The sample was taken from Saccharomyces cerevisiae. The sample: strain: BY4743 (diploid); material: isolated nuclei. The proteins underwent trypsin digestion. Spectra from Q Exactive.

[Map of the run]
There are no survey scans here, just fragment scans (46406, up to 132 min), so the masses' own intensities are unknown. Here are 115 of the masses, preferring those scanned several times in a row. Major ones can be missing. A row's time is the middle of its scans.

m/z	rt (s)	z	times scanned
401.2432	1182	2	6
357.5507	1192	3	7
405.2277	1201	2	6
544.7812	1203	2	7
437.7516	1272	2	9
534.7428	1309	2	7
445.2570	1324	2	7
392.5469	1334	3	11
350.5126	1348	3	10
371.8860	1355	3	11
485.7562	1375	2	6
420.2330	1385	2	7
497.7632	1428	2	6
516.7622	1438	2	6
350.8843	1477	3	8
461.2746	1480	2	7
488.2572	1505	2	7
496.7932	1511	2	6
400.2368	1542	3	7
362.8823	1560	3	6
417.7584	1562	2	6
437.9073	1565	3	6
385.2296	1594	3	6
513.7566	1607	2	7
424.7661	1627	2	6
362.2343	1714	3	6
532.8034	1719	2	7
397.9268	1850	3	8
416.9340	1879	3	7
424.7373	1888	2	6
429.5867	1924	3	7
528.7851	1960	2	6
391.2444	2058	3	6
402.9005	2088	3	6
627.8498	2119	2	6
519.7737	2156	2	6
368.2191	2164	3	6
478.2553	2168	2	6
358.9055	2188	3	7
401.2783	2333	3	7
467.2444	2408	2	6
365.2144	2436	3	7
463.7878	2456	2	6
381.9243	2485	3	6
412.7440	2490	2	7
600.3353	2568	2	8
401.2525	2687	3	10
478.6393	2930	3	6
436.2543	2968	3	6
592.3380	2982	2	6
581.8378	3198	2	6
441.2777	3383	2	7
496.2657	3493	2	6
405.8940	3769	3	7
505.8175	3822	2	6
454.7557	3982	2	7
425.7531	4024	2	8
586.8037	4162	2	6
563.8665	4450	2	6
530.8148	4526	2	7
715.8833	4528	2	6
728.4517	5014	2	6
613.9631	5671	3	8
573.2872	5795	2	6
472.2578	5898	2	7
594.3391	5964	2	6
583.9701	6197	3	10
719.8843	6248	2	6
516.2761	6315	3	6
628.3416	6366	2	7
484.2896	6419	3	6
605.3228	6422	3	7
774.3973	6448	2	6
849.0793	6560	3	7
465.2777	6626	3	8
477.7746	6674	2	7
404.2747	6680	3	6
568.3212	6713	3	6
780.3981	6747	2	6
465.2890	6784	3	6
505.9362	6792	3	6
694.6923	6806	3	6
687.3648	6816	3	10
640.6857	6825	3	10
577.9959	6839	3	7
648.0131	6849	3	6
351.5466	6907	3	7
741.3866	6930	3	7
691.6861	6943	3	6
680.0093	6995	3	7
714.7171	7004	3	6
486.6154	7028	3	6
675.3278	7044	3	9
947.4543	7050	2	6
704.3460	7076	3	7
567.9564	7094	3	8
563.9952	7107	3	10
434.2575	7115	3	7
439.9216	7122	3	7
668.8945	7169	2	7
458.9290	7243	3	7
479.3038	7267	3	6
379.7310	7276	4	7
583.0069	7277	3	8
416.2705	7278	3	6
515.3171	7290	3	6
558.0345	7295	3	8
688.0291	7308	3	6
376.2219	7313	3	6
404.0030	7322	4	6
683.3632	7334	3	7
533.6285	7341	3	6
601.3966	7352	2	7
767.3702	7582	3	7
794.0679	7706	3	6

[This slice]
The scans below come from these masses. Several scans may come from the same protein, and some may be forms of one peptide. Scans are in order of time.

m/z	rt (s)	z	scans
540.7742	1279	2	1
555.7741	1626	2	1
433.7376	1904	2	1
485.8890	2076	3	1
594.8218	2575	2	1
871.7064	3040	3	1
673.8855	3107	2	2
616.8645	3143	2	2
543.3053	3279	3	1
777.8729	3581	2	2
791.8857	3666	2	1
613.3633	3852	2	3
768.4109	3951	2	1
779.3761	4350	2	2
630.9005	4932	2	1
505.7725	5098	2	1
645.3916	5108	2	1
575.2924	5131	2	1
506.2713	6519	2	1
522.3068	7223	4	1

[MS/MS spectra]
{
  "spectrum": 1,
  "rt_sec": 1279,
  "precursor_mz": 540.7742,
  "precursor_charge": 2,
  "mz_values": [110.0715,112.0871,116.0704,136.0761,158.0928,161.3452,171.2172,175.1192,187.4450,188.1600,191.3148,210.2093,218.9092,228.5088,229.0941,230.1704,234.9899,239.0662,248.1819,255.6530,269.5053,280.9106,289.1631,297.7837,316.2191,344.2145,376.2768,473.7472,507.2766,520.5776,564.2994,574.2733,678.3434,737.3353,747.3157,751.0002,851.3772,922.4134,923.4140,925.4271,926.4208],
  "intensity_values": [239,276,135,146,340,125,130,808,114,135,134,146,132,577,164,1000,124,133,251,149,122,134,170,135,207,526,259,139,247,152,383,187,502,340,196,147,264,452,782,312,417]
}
What it could be: {"[+229.1629]-NYGNNNR": "probable, 85%"}
Marked peaks:
y1	175.1192
y2	289.1631
y5	574.2733
y6	737.3353
b1	344.2145
b2	507.2766
b3	564.2994
b4	678.3434
y1-NH3	158.0928
a1	316.2191
imm(R-NH3)	112.0871
imm(Y)	136.0761
intact tag	230.1704

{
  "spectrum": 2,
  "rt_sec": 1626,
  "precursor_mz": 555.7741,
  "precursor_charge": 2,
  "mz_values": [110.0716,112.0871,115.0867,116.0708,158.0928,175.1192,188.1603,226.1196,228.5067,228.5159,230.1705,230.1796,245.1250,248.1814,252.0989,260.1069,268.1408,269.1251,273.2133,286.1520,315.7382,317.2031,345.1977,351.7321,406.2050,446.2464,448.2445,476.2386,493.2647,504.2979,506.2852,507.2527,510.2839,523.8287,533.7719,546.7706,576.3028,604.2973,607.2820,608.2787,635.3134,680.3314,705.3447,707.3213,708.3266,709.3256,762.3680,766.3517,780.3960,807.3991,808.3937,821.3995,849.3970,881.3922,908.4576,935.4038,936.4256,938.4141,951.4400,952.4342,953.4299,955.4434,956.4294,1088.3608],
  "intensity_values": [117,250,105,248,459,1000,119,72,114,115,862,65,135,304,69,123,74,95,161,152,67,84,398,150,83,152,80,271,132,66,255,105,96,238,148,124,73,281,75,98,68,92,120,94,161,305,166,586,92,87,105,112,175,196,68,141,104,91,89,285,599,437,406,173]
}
What it could be: {"[+229.1629]-DMQTGSSR": "secure, 99%"}
Marked peaks:
y1	175.1192
y4	406.2050
y5	507.2527
y6	635.3134
y7	766.3517
b1	345.1977
b2	476.2386
b3	604.2973
b4	705.3447
b5	762.3680
b6	849.3970
b7	936.4256
y1-NH3	158.0928
y2-NH3	245.1250
a1	317.2031
a2	448.2445
a3	576.3028
a6	821.3995
precursor-H2O 2+	546.7706
imm(R-NH3)	112.0871
intact tag	230.1705

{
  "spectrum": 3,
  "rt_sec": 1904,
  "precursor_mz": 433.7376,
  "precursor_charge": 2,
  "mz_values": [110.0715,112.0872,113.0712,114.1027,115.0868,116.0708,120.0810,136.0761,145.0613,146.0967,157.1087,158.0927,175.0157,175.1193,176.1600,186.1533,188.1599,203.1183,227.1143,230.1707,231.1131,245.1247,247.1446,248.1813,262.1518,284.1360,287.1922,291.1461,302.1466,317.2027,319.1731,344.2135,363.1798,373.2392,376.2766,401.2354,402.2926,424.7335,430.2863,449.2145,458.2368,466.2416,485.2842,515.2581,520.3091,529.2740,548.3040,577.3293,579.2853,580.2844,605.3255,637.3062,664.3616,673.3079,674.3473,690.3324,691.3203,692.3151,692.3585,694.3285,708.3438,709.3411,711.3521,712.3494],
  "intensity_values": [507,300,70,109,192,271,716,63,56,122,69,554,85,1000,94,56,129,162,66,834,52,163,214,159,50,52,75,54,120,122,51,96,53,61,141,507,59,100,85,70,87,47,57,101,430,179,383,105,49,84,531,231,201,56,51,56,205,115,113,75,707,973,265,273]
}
What it could be: {"[+229.1629]-GGGFGSR": "secure, 99%"}
Marked peaks:
y1	175.1193
y2	262.1518
y3	319.1731
y4	466.2416
y6	580.2844
b1	287.1922
b2	344.2135
b3	401.2354
b4	548.3040
b5	605.3255
b6	692.3585
y1-H2O	157.1087
y1-NH3	158.0927
y2-NH3	245.1247
y3-NH3	302.1466
y4-NH3	449.2145
b6-H2O	674.3473
a3	373.2392
a4	520.3091
a5	577.3293
a6	664.3616
precursor-H2O 2+	424.7335
imm(R-NH3)	112.0872
imm(F)	120.0810
intact tag	230.1707

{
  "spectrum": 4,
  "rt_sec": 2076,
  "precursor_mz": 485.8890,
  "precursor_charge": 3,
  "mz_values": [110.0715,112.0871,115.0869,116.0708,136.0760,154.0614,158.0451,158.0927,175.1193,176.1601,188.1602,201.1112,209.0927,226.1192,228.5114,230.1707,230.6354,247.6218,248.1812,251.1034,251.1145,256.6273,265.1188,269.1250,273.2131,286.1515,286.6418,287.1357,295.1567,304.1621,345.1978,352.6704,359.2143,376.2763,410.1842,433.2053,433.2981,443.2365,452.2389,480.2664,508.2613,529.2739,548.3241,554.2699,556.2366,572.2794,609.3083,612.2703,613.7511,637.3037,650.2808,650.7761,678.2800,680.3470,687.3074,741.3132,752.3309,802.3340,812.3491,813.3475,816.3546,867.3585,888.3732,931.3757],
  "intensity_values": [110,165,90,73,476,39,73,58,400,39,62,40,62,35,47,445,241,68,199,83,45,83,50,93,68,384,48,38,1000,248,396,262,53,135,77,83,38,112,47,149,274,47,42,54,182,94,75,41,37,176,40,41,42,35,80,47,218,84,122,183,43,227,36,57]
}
What it could be: {"[+229.1629]-DYEDDERER": "secure, 99%"}
Marked peaks:
y1	175.1193
y2	304.1621
y3 2+	230.6354
y4 2+	295.1567
y5 2+	352.6704
y6 2+	410.1842
y8 2+	556.2366
b1	345.1978
b2	508.2613
b3	637.3037
b4	752.3309
b5	867.3585
y1-NH3	158.0927
y2-H2O	286.1515
y2-NH3	287.1357
y3-NH3	443.2365
y4-NH3	572.2794
y4-NH3 2+	286.6418
y5-NH3	687.3074
y6-NH3	802.3340
y7-NH3	931.3757
a2	480.2664
a3	609.3083
imm(R-NH3)	112.0871
imm(Y)	136.0760
intact tag	230.1707

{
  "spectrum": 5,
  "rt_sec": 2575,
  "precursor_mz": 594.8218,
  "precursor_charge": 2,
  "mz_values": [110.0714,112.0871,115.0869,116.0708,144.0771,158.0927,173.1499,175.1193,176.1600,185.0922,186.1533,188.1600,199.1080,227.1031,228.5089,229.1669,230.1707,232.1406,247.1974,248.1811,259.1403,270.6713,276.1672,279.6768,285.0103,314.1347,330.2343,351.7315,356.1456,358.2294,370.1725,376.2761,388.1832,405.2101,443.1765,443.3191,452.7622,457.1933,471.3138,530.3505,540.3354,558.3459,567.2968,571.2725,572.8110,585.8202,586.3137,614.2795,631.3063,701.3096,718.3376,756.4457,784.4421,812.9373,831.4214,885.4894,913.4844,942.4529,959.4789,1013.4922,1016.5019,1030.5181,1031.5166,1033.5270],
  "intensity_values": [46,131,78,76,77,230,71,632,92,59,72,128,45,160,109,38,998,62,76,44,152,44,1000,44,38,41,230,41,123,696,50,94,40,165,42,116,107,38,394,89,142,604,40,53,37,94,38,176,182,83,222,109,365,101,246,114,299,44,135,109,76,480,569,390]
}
What it could be: {"[+229.1629]-QISPEETR": "secure, 99%"}
Marked peaks:
y1	175.1193
y2	276.1672
y3	405.2101
y5	631.3063
y6	718.3376
y7	831.4214
b1	358.2294
b2	471.3138
b3	558.3459
b5	784.4421
b6	913.4844
y1-NH3	158.0927
y2-NH3	259.1403
y3-NH3	388.1832
y5-NH3	614.2795
y6-NH3	701.3096
b3-H2O	540.3354
a1	330.2343
a2	443.3191
a3	530.3505
a5	756.4457
a6	885.4894
precursor-H2O 2+	585.8202
precursor-NH3 2+	586.3137
internal SP	185.0922
internal PE-CO	199.1080
internal PE	227.1031
internal SPE	314.1347
internal PEE	356.1456
internal SPEE	443.1765
internal PEET	457.1933
imm(R-NH3)	112.0871
intact tag	230.1707

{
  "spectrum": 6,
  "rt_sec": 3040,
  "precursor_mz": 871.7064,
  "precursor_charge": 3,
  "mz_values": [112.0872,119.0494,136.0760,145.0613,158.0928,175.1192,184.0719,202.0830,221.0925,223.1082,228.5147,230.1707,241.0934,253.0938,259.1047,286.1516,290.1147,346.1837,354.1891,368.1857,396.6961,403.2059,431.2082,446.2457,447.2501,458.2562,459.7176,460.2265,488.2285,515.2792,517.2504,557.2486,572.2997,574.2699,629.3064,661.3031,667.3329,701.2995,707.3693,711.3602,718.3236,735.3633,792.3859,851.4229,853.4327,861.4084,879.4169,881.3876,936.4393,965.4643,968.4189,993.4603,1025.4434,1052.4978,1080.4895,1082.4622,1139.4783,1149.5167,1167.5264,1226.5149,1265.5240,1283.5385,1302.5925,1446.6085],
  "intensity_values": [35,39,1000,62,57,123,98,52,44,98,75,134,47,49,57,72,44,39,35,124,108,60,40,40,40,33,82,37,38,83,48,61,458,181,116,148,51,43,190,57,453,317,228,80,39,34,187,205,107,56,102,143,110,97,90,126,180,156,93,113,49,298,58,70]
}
What it could be: {"[+229.1629]-GGGGGGYGSGGSSYGSGGGSYGSGGGGGGGR": "secure, 99%"}
Marked peaks:
y1	175.1192
y4	346.1837
y5	403.2059
y6	460.2265
y7	517.2504
y8	574.2699
y9	661.3031
y10	718.3236
y11	881.3876
y12	968.4189
y13	1025.4434
y14	1082.4622
y15	1139.4783
y16	1226.5149
y17	1283.5385
y18	1446.6085
b4	458.2562
b5	515.2792
b6	572.2997
b7	735.3633
b8	792.3859
b9	879.4169
b10	936.4393
b11	993.4603
b12	1080.4895
b13	1167.5264
y1-NH3	158.0928
y8-NH3	557.2486
y10-NH3	701.2995
y17-H2O	1265.5240
b9-H2O	861.4084
b13-H2O	1149.5167
a7	707.3693
a9	851.4229
a11	965.4643
a12	1052.4978
internal GS	145.0613
internal GSG-H2O	184.0719
internal GSG	202.0830
internal GY	221.0925
internal GSGG	259.1047
imm(R-NH3)	112.0872
imm(Y)	136.0760
intact tag	230.1707

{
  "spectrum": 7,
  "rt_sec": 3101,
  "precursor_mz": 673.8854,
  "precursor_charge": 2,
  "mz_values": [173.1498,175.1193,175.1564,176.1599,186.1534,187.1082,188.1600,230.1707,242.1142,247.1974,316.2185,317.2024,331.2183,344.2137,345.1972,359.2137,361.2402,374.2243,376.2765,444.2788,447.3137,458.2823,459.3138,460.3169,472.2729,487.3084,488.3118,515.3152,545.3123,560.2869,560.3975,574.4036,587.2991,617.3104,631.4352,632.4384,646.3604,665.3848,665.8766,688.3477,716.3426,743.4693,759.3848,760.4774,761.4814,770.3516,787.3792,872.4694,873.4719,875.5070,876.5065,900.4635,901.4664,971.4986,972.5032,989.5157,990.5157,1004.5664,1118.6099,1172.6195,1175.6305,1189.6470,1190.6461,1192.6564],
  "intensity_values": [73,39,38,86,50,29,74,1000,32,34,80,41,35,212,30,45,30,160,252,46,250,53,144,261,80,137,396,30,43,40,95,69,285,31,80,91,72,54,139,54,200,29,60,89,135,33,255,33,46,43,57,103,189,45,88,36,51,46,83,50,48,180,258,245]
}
What it could be: {"[+229.1629]-NQDEAIAK[+229.1629]": "secure, 99%"}
Marked peaks:
y1	376.2765
y2	447.3137
y3	560.3975
y4	631.4352
y4 2+	316.2185
y5	760.4774
y6	875.5070
b1	344.2137
b2	472.2729
b3	587.2991
b4	716.3426
b5	787.3792
b6	900.4635
b7	971.4986
b5-NH3	770.3516
a2	444.2788
a4	688.3477
a5	759.3848
a6	872.4694
intact tag	230.1707

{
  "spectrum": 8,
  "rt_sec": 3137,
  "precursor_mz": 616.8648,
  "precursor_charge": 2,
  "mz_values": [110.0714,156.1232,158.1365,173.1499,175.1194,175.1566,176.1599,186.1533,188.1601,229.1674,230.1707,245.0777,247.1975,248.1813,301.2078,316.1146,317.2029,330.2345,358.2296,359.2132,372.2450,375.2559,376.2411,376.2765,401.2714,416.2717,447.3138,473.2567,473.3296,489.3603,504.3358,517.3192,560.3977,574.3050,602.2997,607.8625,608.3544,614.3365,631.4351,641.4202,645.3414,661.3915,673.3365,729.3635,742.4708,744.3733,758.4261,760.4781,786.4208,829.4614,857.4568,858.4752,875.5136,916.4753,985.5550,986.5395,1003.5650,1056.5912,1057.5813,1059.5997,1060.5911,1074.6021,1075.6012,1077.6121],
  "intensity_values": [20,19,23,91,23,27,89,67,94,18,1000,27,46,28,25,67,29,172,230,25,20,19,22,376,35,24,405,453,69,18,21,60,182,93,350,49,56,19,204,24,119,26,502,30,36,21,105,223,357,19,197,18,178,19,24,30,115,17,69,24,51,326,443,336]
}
Against scan 7, the neutral mass is about 114.04 Da lighter. Recurring here: scan 7's y1, y2, y3, y4, y5 and y6. Shifted by that mass: scan 7's b2 to 358.2296 (b1 here), b3 to 473.2567 (b2 here), b4 to 602.2997 (b3 here), b5 to 673.3365 (b4 here), b6 to 786.4208 (b5 here).
What it could be: {"[+229.1629]-QDEAIAK[+229.1629]": "secure, 99%"}
Marked peaks:
y1	376.2765
y2	447.3138
y3	560.3977
y4	631.4351
y5	760.4781
y6	875.5136
b1	358.2296
b2	473.2567
b3	602.2997
b4	673.3365
b5	786.4208
b6	857.4568
y5-H2O	742.4708
y6-NH3	858.4752
a1	330.2345
a3	574.3050
a4	645.3414
a5	758.4261
a6	829.4614
precursor-H2O 2+	607.8625
precursor-NH3 2+	608.3544
internal DE	245.0777
internal DEA	316.1146
intact tag	230.1707

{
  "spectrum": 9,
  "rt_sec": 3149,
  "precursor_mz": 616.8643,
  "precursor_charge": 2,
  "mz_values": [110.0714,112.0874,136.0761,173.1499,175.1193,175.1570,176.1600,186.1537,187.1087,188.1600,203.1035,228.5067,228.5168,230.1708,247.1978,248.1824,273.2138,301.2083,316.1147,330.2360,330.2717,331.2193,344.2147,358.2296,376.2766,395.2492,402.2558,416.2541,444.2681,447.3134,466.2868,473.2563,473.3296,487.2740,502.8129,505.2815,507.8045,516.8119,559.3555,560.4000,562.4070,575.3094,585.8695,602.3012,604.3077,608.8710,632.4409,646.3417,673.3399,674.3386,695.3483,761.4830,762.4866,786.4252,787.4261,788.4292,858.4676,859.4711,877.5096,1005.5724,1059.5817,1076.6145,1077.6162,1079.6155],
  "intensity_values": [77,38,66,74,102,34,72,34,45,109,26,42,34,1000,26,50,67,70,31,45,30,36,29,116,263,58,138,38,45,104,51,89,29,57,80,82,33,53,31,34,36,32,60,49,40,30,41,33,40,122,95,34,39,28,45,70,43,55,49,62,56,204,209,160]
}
The same precursor as scan 8 and at about the same time. The peaks in common include that scan's b1, b2, b3, b4, b5, y1, y2 and y3.
What it could be: {"[+229.1629]-QDEAIAK[+229.1629]": "secure, 98%"}
Marked peaks:
y1	376.2766
y2	447.3134
y3	560.4000
b1	358.2296
b2	473.2563
b3	602.3012
b4	673.3399
b5	786.4252
a1	330.2360
intact tag	230.1708

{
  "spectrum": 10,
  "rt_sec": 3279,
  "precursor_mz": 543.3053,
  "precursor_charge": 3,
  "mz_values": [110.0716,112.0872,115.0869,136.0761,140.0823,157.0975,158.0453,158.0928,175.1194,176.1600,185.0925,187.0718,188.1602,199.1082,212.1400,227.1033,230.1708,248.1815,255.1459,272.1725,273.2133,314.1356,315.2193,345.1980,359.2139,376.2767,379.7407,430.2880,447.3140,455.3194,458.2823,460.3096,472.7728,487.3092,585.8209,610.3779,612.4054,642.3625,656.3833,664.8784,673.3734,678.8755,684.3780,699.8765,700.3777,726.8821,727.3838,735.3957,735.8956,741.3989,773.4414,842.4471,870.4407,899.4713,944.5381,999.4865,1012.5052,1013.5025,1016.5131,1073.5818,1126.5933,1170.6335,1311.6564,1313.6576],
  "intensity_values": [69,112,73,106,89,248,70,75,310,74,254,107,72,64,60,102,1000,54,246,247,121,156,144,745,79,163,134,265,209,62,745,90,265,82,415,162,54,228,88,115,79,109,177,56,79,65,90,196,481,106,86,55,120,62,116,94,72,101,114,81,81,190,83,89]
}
What it could be: {"[+229.1629]-DLPEGEEK[+229.1629]PR": "secure, 99%"}
Marked peaks:
y1	175.1194
y2	272.1725
y3 2+	315.2193
y4 2+	379.7407
y6	944.5381
y6 2+	472.7728
y7	1073.5818
y8	1170.6335
y8 2+	585.8209
y9 2+	642.3625
b1	345.1980
b2	458.2823
b4	684.3780
b5	741.3989
b6	870.4407
b7	999.4865
b8 2+	678.8755
y1-NH3	158.0928
y2-NH3	255.1459
y3-NH3	612.4054
a2	430.2880
a4	656.3833
a6	842.4471
internal EG	187.0718
internal PE-CO	199.1082
internal PE	227.1033
internal K[+229.1629]P	455.3194
internal EK[+229.1629]	487.3092
internal GEEK[+229.1629]	673.3734
internal PEGEEK[+229.1629]	899.4713
imm(R-NH3)	112.0872
intact tag	230.1708

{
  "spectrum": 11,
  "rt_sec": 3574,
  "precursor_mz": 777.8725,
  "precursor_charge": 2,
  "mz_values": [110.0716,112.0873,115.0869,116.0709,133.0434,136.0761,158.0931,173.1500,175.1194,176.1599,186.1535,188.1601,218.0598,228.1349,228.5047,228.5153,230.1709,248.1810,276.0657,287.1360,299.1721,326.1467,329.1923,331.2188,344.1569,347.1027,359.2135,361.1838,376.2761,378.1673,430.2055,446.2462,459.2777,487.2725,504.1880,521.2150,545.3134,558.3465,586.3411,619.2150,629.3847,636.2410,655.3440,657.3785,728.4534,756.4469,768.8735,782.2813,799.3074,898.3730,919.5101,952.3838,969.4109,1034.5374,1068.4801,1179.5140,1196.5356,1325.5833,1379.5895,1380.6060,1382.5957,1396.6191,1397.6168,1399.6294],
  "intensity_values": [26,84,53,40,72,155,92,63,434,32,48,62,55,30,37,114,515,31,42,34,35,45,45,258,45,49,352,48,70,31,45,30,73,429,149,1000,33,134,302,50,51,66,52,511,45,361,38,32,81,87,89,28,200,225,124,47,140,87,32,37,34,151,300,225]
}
What it could be: {"[+229.1629]-EQVAVYDC[+57.0215]GER": "secure, 99%"}
Marked peaks:
y1	175.1194
y3	361.1838
y4	521.2150
y5	636.2410
y6	799.3074
y7	898.3730
y8	969.4109
y9	1068.4801
y10	1196.5356
b1	359.2135
b2	487.2725
b3	586.3411
b4	657.3785
b5	756.4469
b6	919.5101
b7	1034.5374
y1-NH3	158.0931
y2-NH3	287.1360
y3-NH3	344.1569
y4-NH3	504.1880
y5-NH3	619.2150
y6-NH3	782.2813
y8-NH3	952.3838
y10-NH3	1179.5140
a1	331.2188
a2	459.2777
a3	558.3465
a4	629.3847
a5	728.4534
precursor-H2O 2+	768.8735
internal C[+57.0215]G	218.0598
internal QV	228.1349
internal DC[+57.0215]	276.0657
internal QVA	299.1721
internal C[+57.0215]GE	347.1027
internal VYD	378.1673
imm(R-NH3)	112.0873
imm(C(cam))	133.0434
imm(Y)	136.0761
intact tag	230.1709

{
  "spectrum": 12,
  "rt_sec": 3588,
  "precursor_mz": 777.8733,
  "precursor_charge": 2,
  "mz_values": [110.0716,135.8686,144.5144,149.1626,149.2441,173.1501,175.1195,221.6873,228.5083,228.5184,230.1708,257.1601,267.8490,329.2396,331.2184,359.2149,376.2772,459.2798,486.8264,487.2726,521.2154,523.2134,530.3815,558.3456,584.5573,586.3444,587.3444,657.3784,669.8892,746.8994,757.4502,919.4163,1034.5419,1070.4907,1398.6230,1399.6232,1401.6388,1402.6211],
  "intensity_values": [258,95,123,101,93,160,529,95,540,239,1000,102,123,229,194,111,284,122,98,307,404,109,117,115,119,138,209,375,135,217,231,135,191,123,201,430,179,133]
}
Same precursor as scan 11 and at about the same time. The peaks in common include scan 11's b1, b2, b3, b4, b7, y1 and y4.
What it could be: {"[+229.1629]-EQVAVYDC[+57.0215]GER": "secure, 99%"}
Marked peaks:
y1	175.1195
y4	521.2154
b1	359.2149
b2	487.2726
b3	586.3444
b4	657.3784
b7	1034.5419
a1	331.2184
a2	459.2798
a3	558.3456
intact tag	230.1708

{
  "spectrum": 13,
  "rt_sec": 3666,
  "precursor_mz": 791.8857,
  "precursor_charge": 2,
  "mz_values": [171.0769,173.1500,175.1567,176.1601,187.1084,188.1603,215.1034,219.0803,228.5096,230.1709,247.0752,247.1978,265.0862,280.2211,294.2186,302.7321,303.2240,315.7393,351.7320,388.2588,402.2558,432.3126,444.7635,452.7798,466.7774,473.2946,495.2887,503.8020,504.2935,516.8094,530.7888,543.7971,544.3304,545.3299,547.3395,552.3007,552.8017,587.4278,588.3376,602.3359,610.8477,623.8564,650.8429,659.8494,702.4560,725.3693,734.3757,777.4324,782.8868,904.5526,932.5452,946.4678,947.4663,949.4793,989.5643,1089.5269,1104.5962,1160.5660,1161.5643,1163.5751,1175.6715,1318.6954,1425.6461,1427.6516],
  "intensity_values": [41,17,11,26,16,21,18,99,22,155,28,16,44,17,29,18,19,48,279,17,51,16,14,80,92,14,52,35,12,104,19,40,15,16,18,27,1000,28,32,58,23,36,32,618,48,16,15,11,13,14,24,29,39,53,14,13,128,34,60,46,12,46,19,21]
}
What it could be: {"[+229.1629]-K[+229.1629]DTEGDVDMD": "secure, 99%"}
Marked peaks:
y2	265.0862
b1	587.4278
b2	702.4560
b4	932.5452
b5	989.5643
b5 2+	495.2887
b6	1104.5962
b6 2+	552.8017
b7 2+	602.3359
b8	1318.6954
b8 2+	659.8494
b9 2+	725.3693
y2-H2O	247.0752
b6-H2O 2+	543.7971
b8-H2O 2+	650.8429
a4	904.5526
precursor-H2O 2+	782.8868
internal DV-CO	187.1084
internal DV	215.1034
intact tag	230.1709

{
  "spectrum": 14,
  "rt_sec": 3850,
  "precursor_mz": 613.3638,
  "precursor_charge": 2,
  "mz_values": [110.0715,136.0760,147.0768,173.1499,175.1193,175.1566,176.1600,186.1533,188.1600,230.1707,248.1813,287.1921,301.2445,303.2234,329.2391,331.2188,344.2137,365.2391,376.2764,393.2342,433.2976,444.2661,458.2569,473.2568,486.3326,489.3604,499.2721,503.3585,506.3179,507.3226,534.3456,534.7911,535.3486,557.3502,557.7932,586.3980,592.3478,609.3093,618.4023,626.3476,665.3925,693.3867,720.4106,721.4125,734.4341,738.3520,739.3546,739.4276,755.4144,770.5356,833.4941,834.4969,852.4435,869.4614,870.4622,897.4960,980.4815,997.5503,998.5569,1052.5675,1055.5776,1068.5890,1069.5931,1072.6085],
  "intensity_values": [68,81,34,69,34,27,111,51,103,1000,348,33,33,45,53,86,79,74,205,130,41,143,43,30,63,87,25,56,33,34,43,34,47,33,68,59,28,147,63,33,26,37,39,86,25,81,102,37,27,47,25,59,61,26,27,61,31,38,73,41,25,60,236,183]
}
What it could be: {"[+229.1629]-YLGETGK[+229.1629]": "probable, 90%"}
Marked peaks:
y1	376.2764
y2	433.2976
y3	534.3456
y5	720.4106
y6	833.4941
b1	393.2342
b2	506.3179
a1	365.2391
a3	535.3486
imm(Y)	136.0760
intact tag	230.1707

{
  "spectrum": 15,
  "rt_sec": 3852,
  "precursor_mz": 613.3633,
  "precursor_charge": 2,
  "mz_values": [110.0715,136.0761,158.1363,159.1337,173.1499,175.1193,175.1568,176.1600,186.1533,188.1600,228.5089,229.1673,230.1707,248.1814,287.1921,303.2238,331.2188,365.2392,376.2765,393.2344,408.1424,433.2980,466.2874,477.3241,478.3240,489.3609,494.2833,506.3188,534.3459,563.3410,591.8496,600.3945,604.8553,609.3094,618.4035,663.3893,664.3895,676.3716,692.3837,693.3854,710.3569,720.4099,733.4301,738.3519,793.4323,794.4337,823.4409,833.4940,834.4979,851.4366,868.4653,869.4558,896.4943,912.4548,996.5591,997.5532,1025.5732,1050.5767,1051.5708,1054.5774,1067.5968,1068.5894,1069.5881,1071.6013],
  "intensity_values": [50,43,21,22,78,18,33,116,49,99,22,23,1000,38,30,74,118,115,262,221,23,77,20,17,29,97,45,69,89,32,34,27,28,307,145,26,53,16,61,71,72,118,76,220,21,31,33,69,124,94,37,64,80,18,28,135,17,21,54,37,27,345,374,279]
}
The same precursor as scan 14 and at about the same time. Shared peaks include scan 14's b1, b2, y1, y2, y3, y5 and y6.
What it could be: {"[+229.1629]-YLGETGK[+229.1629]": "secure, 99%"}
Marked peaks:
y1	376.2765
y2	433.2980
y3	534.3459
y4	663.3893
y5	720.4099
y6	833.4940
b1	393.2344
b2	506.3188
b3	563.3410
b4	692.3837
b5	793.4323
a1	365.2392
a2	478.3240
a4	664.3895
precursor-NH3 2+	604.8553
imm(Y)	136.0761
intact tag	230.1707

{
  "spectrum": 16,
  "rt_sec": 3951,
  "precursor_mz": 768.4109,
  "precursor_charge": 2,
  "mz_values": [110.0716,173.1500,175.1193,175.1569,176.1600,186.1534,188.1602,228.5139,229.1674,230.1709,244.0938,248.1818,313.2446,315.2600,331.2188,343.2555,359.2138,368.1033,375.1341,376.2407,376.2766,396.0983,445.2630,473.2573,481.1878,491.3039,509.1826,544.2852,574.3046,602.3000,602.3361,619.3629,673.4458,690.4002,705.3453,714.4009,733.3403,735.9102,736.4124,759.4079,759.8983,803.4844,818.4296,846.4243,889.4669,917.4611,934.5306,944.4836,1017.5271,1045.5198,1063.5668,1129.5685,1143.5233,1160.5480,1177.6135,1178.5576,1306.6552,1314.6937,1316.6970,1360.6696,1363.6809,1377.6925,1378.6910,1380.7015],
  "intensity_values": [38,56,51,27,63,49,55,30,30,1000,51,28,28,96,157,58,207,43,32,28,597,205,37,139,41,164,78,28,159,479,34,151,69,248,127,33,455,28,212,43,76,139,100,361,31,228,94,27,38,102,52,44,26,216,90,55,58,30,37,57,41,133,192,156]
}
What it could be: {"[+229.1629]-ENEMLAQDK[+229.1629]": "secure, 99%"}
Marked peaks:
y1	376.2766
y2	491.3039
y3	619.3629
y4	690.4002
y5	803.4844
y6	934.5306
y7	1063.5668
y8	1177.6135
b1	359.2138
b2	473.2573
b3	602.3000
b4	733.3403
b5	846.4243
b6	917.4611
b7	1045.5198
b8	1160.5480
y3-NH3	602.3361
b8-NH3	1143.5233
a1	331.2188
a2	445.2630
a3	574.3046
a4	705.3453
a5	818.4296
a6	889.4669
a7	1017.5271
precursor-H2O 2+	759.4079
precursor-NH3 2+	759.8983
internal NE	244.0938
internal NEM	375.1341
intact tag	230.1709

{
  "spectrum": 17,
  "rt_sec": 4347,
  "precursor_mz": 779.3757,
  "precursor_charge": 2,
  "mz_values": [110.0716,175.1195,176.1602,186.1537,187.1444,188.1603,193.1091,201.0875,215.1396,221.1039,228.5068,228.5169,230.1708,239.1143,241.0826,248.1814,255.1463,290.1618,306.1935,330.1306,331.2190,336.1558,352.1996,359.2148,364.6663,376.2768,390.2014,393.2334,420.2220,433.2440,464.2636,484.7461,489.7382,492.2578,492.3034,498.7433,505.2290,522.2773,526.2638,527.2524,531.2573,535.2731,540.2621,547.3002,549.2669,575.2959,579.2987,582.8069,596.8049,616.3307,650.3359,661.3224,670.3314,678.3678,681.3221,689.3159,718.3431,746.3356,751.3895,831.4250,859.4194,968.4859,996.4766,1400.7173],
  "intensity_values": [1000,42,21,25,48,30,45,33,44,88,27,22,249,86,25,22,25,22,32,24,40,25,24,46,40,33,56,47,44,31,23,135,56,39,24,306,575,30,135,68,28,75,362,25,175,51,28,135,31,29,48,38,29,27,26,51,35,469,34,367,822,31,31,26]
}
What it could be: {"[+229.1629]-C[+57.0215]DPSGLHTIEEA": "secure, 99%"}
Marked peaks:
b1	390.2014
b2	505.2290
b4	689.3159
b5	746.3356
b6	859.4194
b7	996.4766
b7 2+	498.7433
b8 2+	549.2669
b10 2+	670.3314
y2-H2O	201.0875
y3-H2O	330.1306
y6-H2O	681.3221
b7-H2O 2+	489.7382
b8-H2O 2+	540.2621
b9-H2O 2+	596.8049
b10-H2O 2+	661.3224
a5	718.3431
a6	831.4250
a7	968.4859
internal TI-CO	187.1444
internal TI	215.1396
internal HT-H2O	221.1039
internal HT	239.1143
internal LHT	352.1996
internal PSGLH	492.2578
imm(H)	110.0716
intact tag	230.1708

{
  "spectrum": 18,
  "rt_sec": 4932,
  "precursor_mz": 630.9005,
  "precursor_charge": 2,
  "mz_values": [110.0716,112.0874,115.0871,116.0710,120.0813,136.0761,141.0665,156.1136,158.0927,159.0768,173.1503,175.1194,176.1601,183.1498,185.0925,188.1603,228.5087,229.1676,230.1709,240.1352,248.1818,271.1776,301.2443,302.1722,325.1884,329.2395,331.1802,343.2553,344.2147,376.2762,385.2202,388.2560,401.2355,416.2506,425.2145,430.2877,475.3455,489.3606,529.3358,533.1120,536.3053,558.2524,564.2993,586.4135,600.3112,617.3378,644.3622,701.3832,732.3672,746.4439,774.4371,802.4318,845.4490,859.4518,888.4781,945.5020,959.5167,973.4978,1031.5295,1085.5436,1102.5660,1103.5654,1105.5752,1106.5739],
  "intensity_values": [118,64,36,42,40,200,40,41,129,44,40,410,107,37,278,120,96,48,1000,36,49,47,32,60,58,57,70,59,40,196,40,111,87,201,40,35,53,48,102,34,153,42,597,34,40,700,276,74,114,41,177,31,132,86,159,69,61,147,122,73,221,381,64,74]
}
What it could be: unassigned

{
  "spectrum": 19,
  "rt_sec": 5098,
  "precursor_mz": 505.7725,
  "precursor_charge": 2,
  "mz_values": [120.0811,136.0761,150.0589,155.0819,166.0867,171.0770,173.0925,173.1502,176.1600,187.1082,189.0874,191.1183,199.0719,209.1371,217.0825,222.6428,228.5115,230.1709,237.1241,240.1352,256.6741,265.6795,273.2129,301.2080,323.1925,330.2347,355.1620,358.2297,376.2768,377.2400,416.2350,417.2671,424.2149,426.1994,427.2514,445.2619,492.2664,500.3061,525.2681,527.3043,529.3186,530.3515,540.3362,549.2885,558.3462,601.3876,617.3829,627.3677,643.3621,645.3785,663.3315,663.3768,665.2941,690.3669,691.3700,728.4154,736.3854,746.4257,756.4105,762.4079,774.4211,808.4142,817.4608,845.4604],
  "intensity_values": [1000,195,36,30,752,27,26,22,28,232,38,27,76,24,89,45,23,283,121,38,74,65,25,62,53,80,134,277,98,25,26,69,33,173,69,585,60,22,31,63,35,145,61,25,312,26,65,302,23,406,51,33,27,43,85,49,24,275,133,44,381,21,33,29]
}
What it could be: {"[+229.1629]-QSISEAF": "secure, 99%"}
Marked peaks:
y1	166.0867
y2	237.1241
b1	358.2297
b2	445.2619
b3	558.3462
b4	645.3785
b5	774.4211
b6	845.4604
b2-H2O	427.2514
b3-H2O	540.3362
b4-H2O	627.3677
b5-H2O	756.4105
a1	330.2347
a2	417.2671
a3	530.3515
a4	617.3829
a5	746.4257
a6	817.4608
internal SE-CO	189.0874
internal SE-H2O	199.0719
internal SE	217.0825
imm(F)	120.0811
intact tag	230.1709

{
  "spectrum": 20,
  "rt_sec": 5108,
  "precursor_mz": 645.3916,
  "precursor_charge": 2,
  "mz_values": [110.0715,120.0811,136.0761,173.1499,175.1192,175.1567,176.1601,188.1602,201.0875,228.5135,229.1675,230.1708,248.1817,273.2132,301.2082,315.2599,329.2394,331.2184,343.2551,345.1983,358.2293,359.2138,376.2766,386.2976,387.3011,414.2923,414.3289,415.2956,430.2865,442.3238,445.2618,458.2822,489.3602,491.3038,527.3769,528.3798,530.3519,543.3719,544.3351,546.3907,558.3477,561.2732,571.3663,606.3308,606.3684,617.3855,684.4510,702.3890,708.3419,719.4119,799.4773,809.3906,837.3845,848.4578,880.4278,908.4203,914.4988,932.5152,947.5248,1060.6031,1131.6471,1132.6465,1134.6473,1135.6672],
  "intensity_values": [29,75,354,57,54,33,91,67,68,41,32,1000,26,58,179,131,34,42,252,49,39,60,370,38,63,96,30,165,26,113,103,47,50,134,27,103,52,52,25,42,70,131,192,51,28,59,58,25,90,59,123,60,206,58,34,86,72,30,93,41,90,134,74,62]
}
What it could be: {"[+229.1629]-LVELDDK[+229.1629]": "secure, 98%"}
Marked peaks:
y1	376.2766
y2	491.3038
y3	606.3308
y4	719.4119
y5	848.4578
y6	947.5248
b1	343.2551
b2	442.3238
b3	571.3663
b4	684.4510
b5	799.4773
b6	914.4988
y4-NH3	702.3890
a1	315.2599
a2	414.3289
a3	543.3719
intact tag	230.1708

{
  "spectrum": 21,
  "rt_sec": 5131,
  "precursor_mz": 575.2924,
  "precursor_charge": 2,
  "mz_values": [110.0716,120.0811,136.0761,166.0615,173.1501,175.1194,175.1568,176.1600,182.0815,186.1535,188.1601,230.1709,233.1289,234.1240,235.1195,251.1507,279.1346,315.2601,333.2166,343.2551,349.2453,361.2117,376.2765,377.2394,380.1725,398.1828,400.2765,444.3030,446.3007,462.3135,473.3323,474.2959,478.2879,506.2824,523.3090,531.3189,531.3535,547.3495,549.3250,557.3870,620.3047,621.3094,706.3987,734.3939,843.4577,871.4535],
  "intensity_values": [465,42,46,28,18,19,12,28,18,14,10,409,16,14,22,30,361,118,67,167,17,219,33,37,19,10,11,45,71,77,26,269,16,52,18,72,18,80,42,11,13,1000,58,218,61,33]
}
What it could be: {"[+229.1629]-FEDIHPY": "secure, 98%"}
Marked peaks:
y1	182.0815
y2	279.1346
b1	377.2394
b2	506.2824
b3	621.3094
b4	734.3939
b5	871.4535
y3-H2O	398.1828
a1	349.2453
a2	478.2879
a4	706.3987
a5	843.4577
internal HP	235.1195
internal IH	251.1507
imm(H)	110.0716
imm(F)	120.0811
imm(Y)	136.0761
intact tag	230.1709

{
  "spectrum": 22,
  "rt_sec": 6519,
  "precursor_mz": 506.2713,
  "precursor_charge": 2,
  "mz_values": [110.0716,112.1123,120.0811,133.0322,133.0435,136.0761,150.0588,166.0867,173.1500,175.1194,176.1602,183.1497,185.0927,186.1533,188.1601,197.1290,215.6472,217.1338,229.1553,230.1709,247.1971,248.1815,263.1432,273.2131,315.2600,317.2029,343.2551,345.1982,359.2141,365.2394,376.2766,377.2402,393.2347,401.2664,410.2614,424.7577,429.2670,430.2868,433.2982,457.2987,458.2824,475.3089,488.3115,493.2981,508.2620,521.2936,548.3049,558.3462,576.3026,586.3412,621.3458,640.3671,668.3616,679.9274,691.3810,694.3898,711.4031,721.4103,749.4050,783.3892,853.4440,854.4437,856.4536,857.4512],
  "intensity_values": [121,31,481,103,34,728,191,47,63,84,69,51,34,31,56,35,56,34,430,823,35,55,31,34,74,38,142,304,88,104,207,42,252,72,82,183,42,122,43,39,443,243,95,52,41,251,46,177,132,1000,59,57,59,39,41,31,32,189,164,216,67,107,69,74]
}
What it could be: no confident match

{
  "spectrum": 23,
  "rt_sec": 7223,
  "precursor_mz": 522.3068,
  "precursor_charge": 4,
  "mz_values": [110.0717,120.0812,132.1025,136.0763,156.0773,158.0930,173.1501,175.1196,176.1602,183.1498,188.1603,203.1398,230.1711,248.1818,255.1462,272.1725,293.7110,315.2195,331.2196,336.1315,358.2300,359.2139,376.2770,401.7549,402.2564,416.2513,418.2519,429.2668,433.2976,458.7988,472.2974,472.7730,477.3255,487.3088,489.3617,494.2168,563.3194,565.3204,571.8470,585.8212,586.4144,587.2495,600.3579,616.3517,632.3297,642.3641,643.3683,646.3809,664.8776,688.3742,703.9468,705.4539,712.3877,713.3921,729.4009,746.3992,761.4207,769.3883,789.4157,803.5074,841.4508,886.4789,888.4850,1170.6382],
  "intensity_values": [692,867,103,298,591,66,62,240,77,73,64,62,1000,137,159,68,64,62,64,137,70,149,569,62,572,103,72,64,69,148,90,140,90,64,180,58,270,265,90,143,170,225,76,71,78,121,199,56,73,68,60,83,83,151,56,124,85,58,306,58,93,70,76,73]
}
Against scan 10, the neutral mass is about 458.30 Da heavier. The peaks in common include scan 10's y1, y2, y3 2+, y6 2+, y8, y8 2+ and y9 2+. Moved by the same mass: that scan's b1 to 803.5074 (b3 here).
What it could be: {"[+229.1629]-K[+229.1629]TDLPEGEEK[+229.1629]PR": "secure, 99%"}
Marked peaks:
y1	175.1196
y2	272.1725
y3 2+	315.2195
y6 2+	472.7730
y8	1170.6382
y8 2+	585.8212
y9 2+	642.3641
b3	803.5074
b3 2+	402.2564
b4 2+	458.7988
b6 2+	571.8470
b7 2+	600.3579
b8 2+	664.8776
b9 2+	729.4009
y1-NH3	158.0930
y2-NH3	255.1462
internal EEK[+229.1629]	616.3517
intact tag	230.1711

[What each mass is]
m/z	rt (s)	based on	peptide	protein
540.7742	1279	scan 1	[+229.1629]-NYGNNNR	PUB1
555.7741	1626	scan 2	[+229.1629]-DMQTGSSR	PUB1
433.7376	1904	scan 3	[+229.1629]-GGGFGSR	KRT1 of Homo sapiens (or a close relative), a contaminant
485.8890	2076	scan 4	[+229.1629]-DYEDDERER	ERG1
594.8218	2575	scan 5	[+229.1629]-QISPEETR	ERG1
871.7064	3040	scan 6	[+229.1629]-GGGGGGYGSGGSSYGSGGGSYGSGGGGGGGR	KRT1 of Homo sapiens (or a close relative), a contaminant
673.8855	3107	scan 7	[+229.1629]-NQDEAIAK[+229.1629]	SSE1
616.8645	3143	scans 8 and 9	[+229.1629]-QDEAIAK[+229.1629]	SSE1
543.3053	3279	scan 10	[+229.1629]-DLPEGEEK[+229.1629]PR	SSE1
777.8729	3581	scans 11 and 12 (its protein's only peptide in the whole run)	[+229.1629]-EQVAVYDC[+57.0215]GER	MAK11 (rests on one peptide)
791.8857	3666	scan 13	[+229.1629]-K[+229.1629]DTEGDVDMD	SSE1
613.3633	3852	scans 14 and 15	[+229.1629]-YLGETGK[+229.1629]	SSE1
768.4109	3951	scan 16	[+229.1629]-ENEMLAQDK[+229.1629]	SSE1
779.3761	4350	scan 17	[+229.1629]-C[+57.0215]DPSGLHTIEEA	SSE1
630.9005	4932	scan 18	unassigned	-
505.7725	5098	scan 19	[+229.1629]-QSISEAF	SSE1
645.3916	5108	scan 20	[+229.1629]-LVELDDK[+229.1629]	SSE1
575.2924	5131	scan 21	[+229.1629]-FEDIHPY	SSE1
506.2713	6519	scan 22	unassigned	-
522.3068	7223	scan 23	[+229.1629]-K[+229.1629]TDLPEGEEK[+229.1629]PR	SSE1

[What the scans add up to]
- Scans 1 and 2: 2 peptides of Nuclear and cytoplasmic polyadenylated RNA-binding protein PUB1 (PUB1, P32588). These scans cover residues 196-203 and 254-260 of its 453 residues.
- Scans 3 and 6: 2 peptides of Keratin, type II cytoskeletal 1 (KRT1, P04264, Homo sapiens), a common contaminant. These scans cover residues 59-65 and 519-549 of its 644 residues.
- Scans 4 and 5: 2 peptides of Squalene epoxidase ERG1 (ERG1, P32476). These scans cover residues 136-144 and 262-269 of its 496 residues.
- Scans 7, 8, 9, 10, 13, 14, 15, 16, 17, 19, 20, 21 and 23: 11 peptides of Heat shock protein homolog SSE1 (SSE1, P32589). These scans cover residues 48-54, 92-98, 186-197, 352-358, 367-374, 394-400, 484-495, 554-562 and 684-693 of its 693 residues.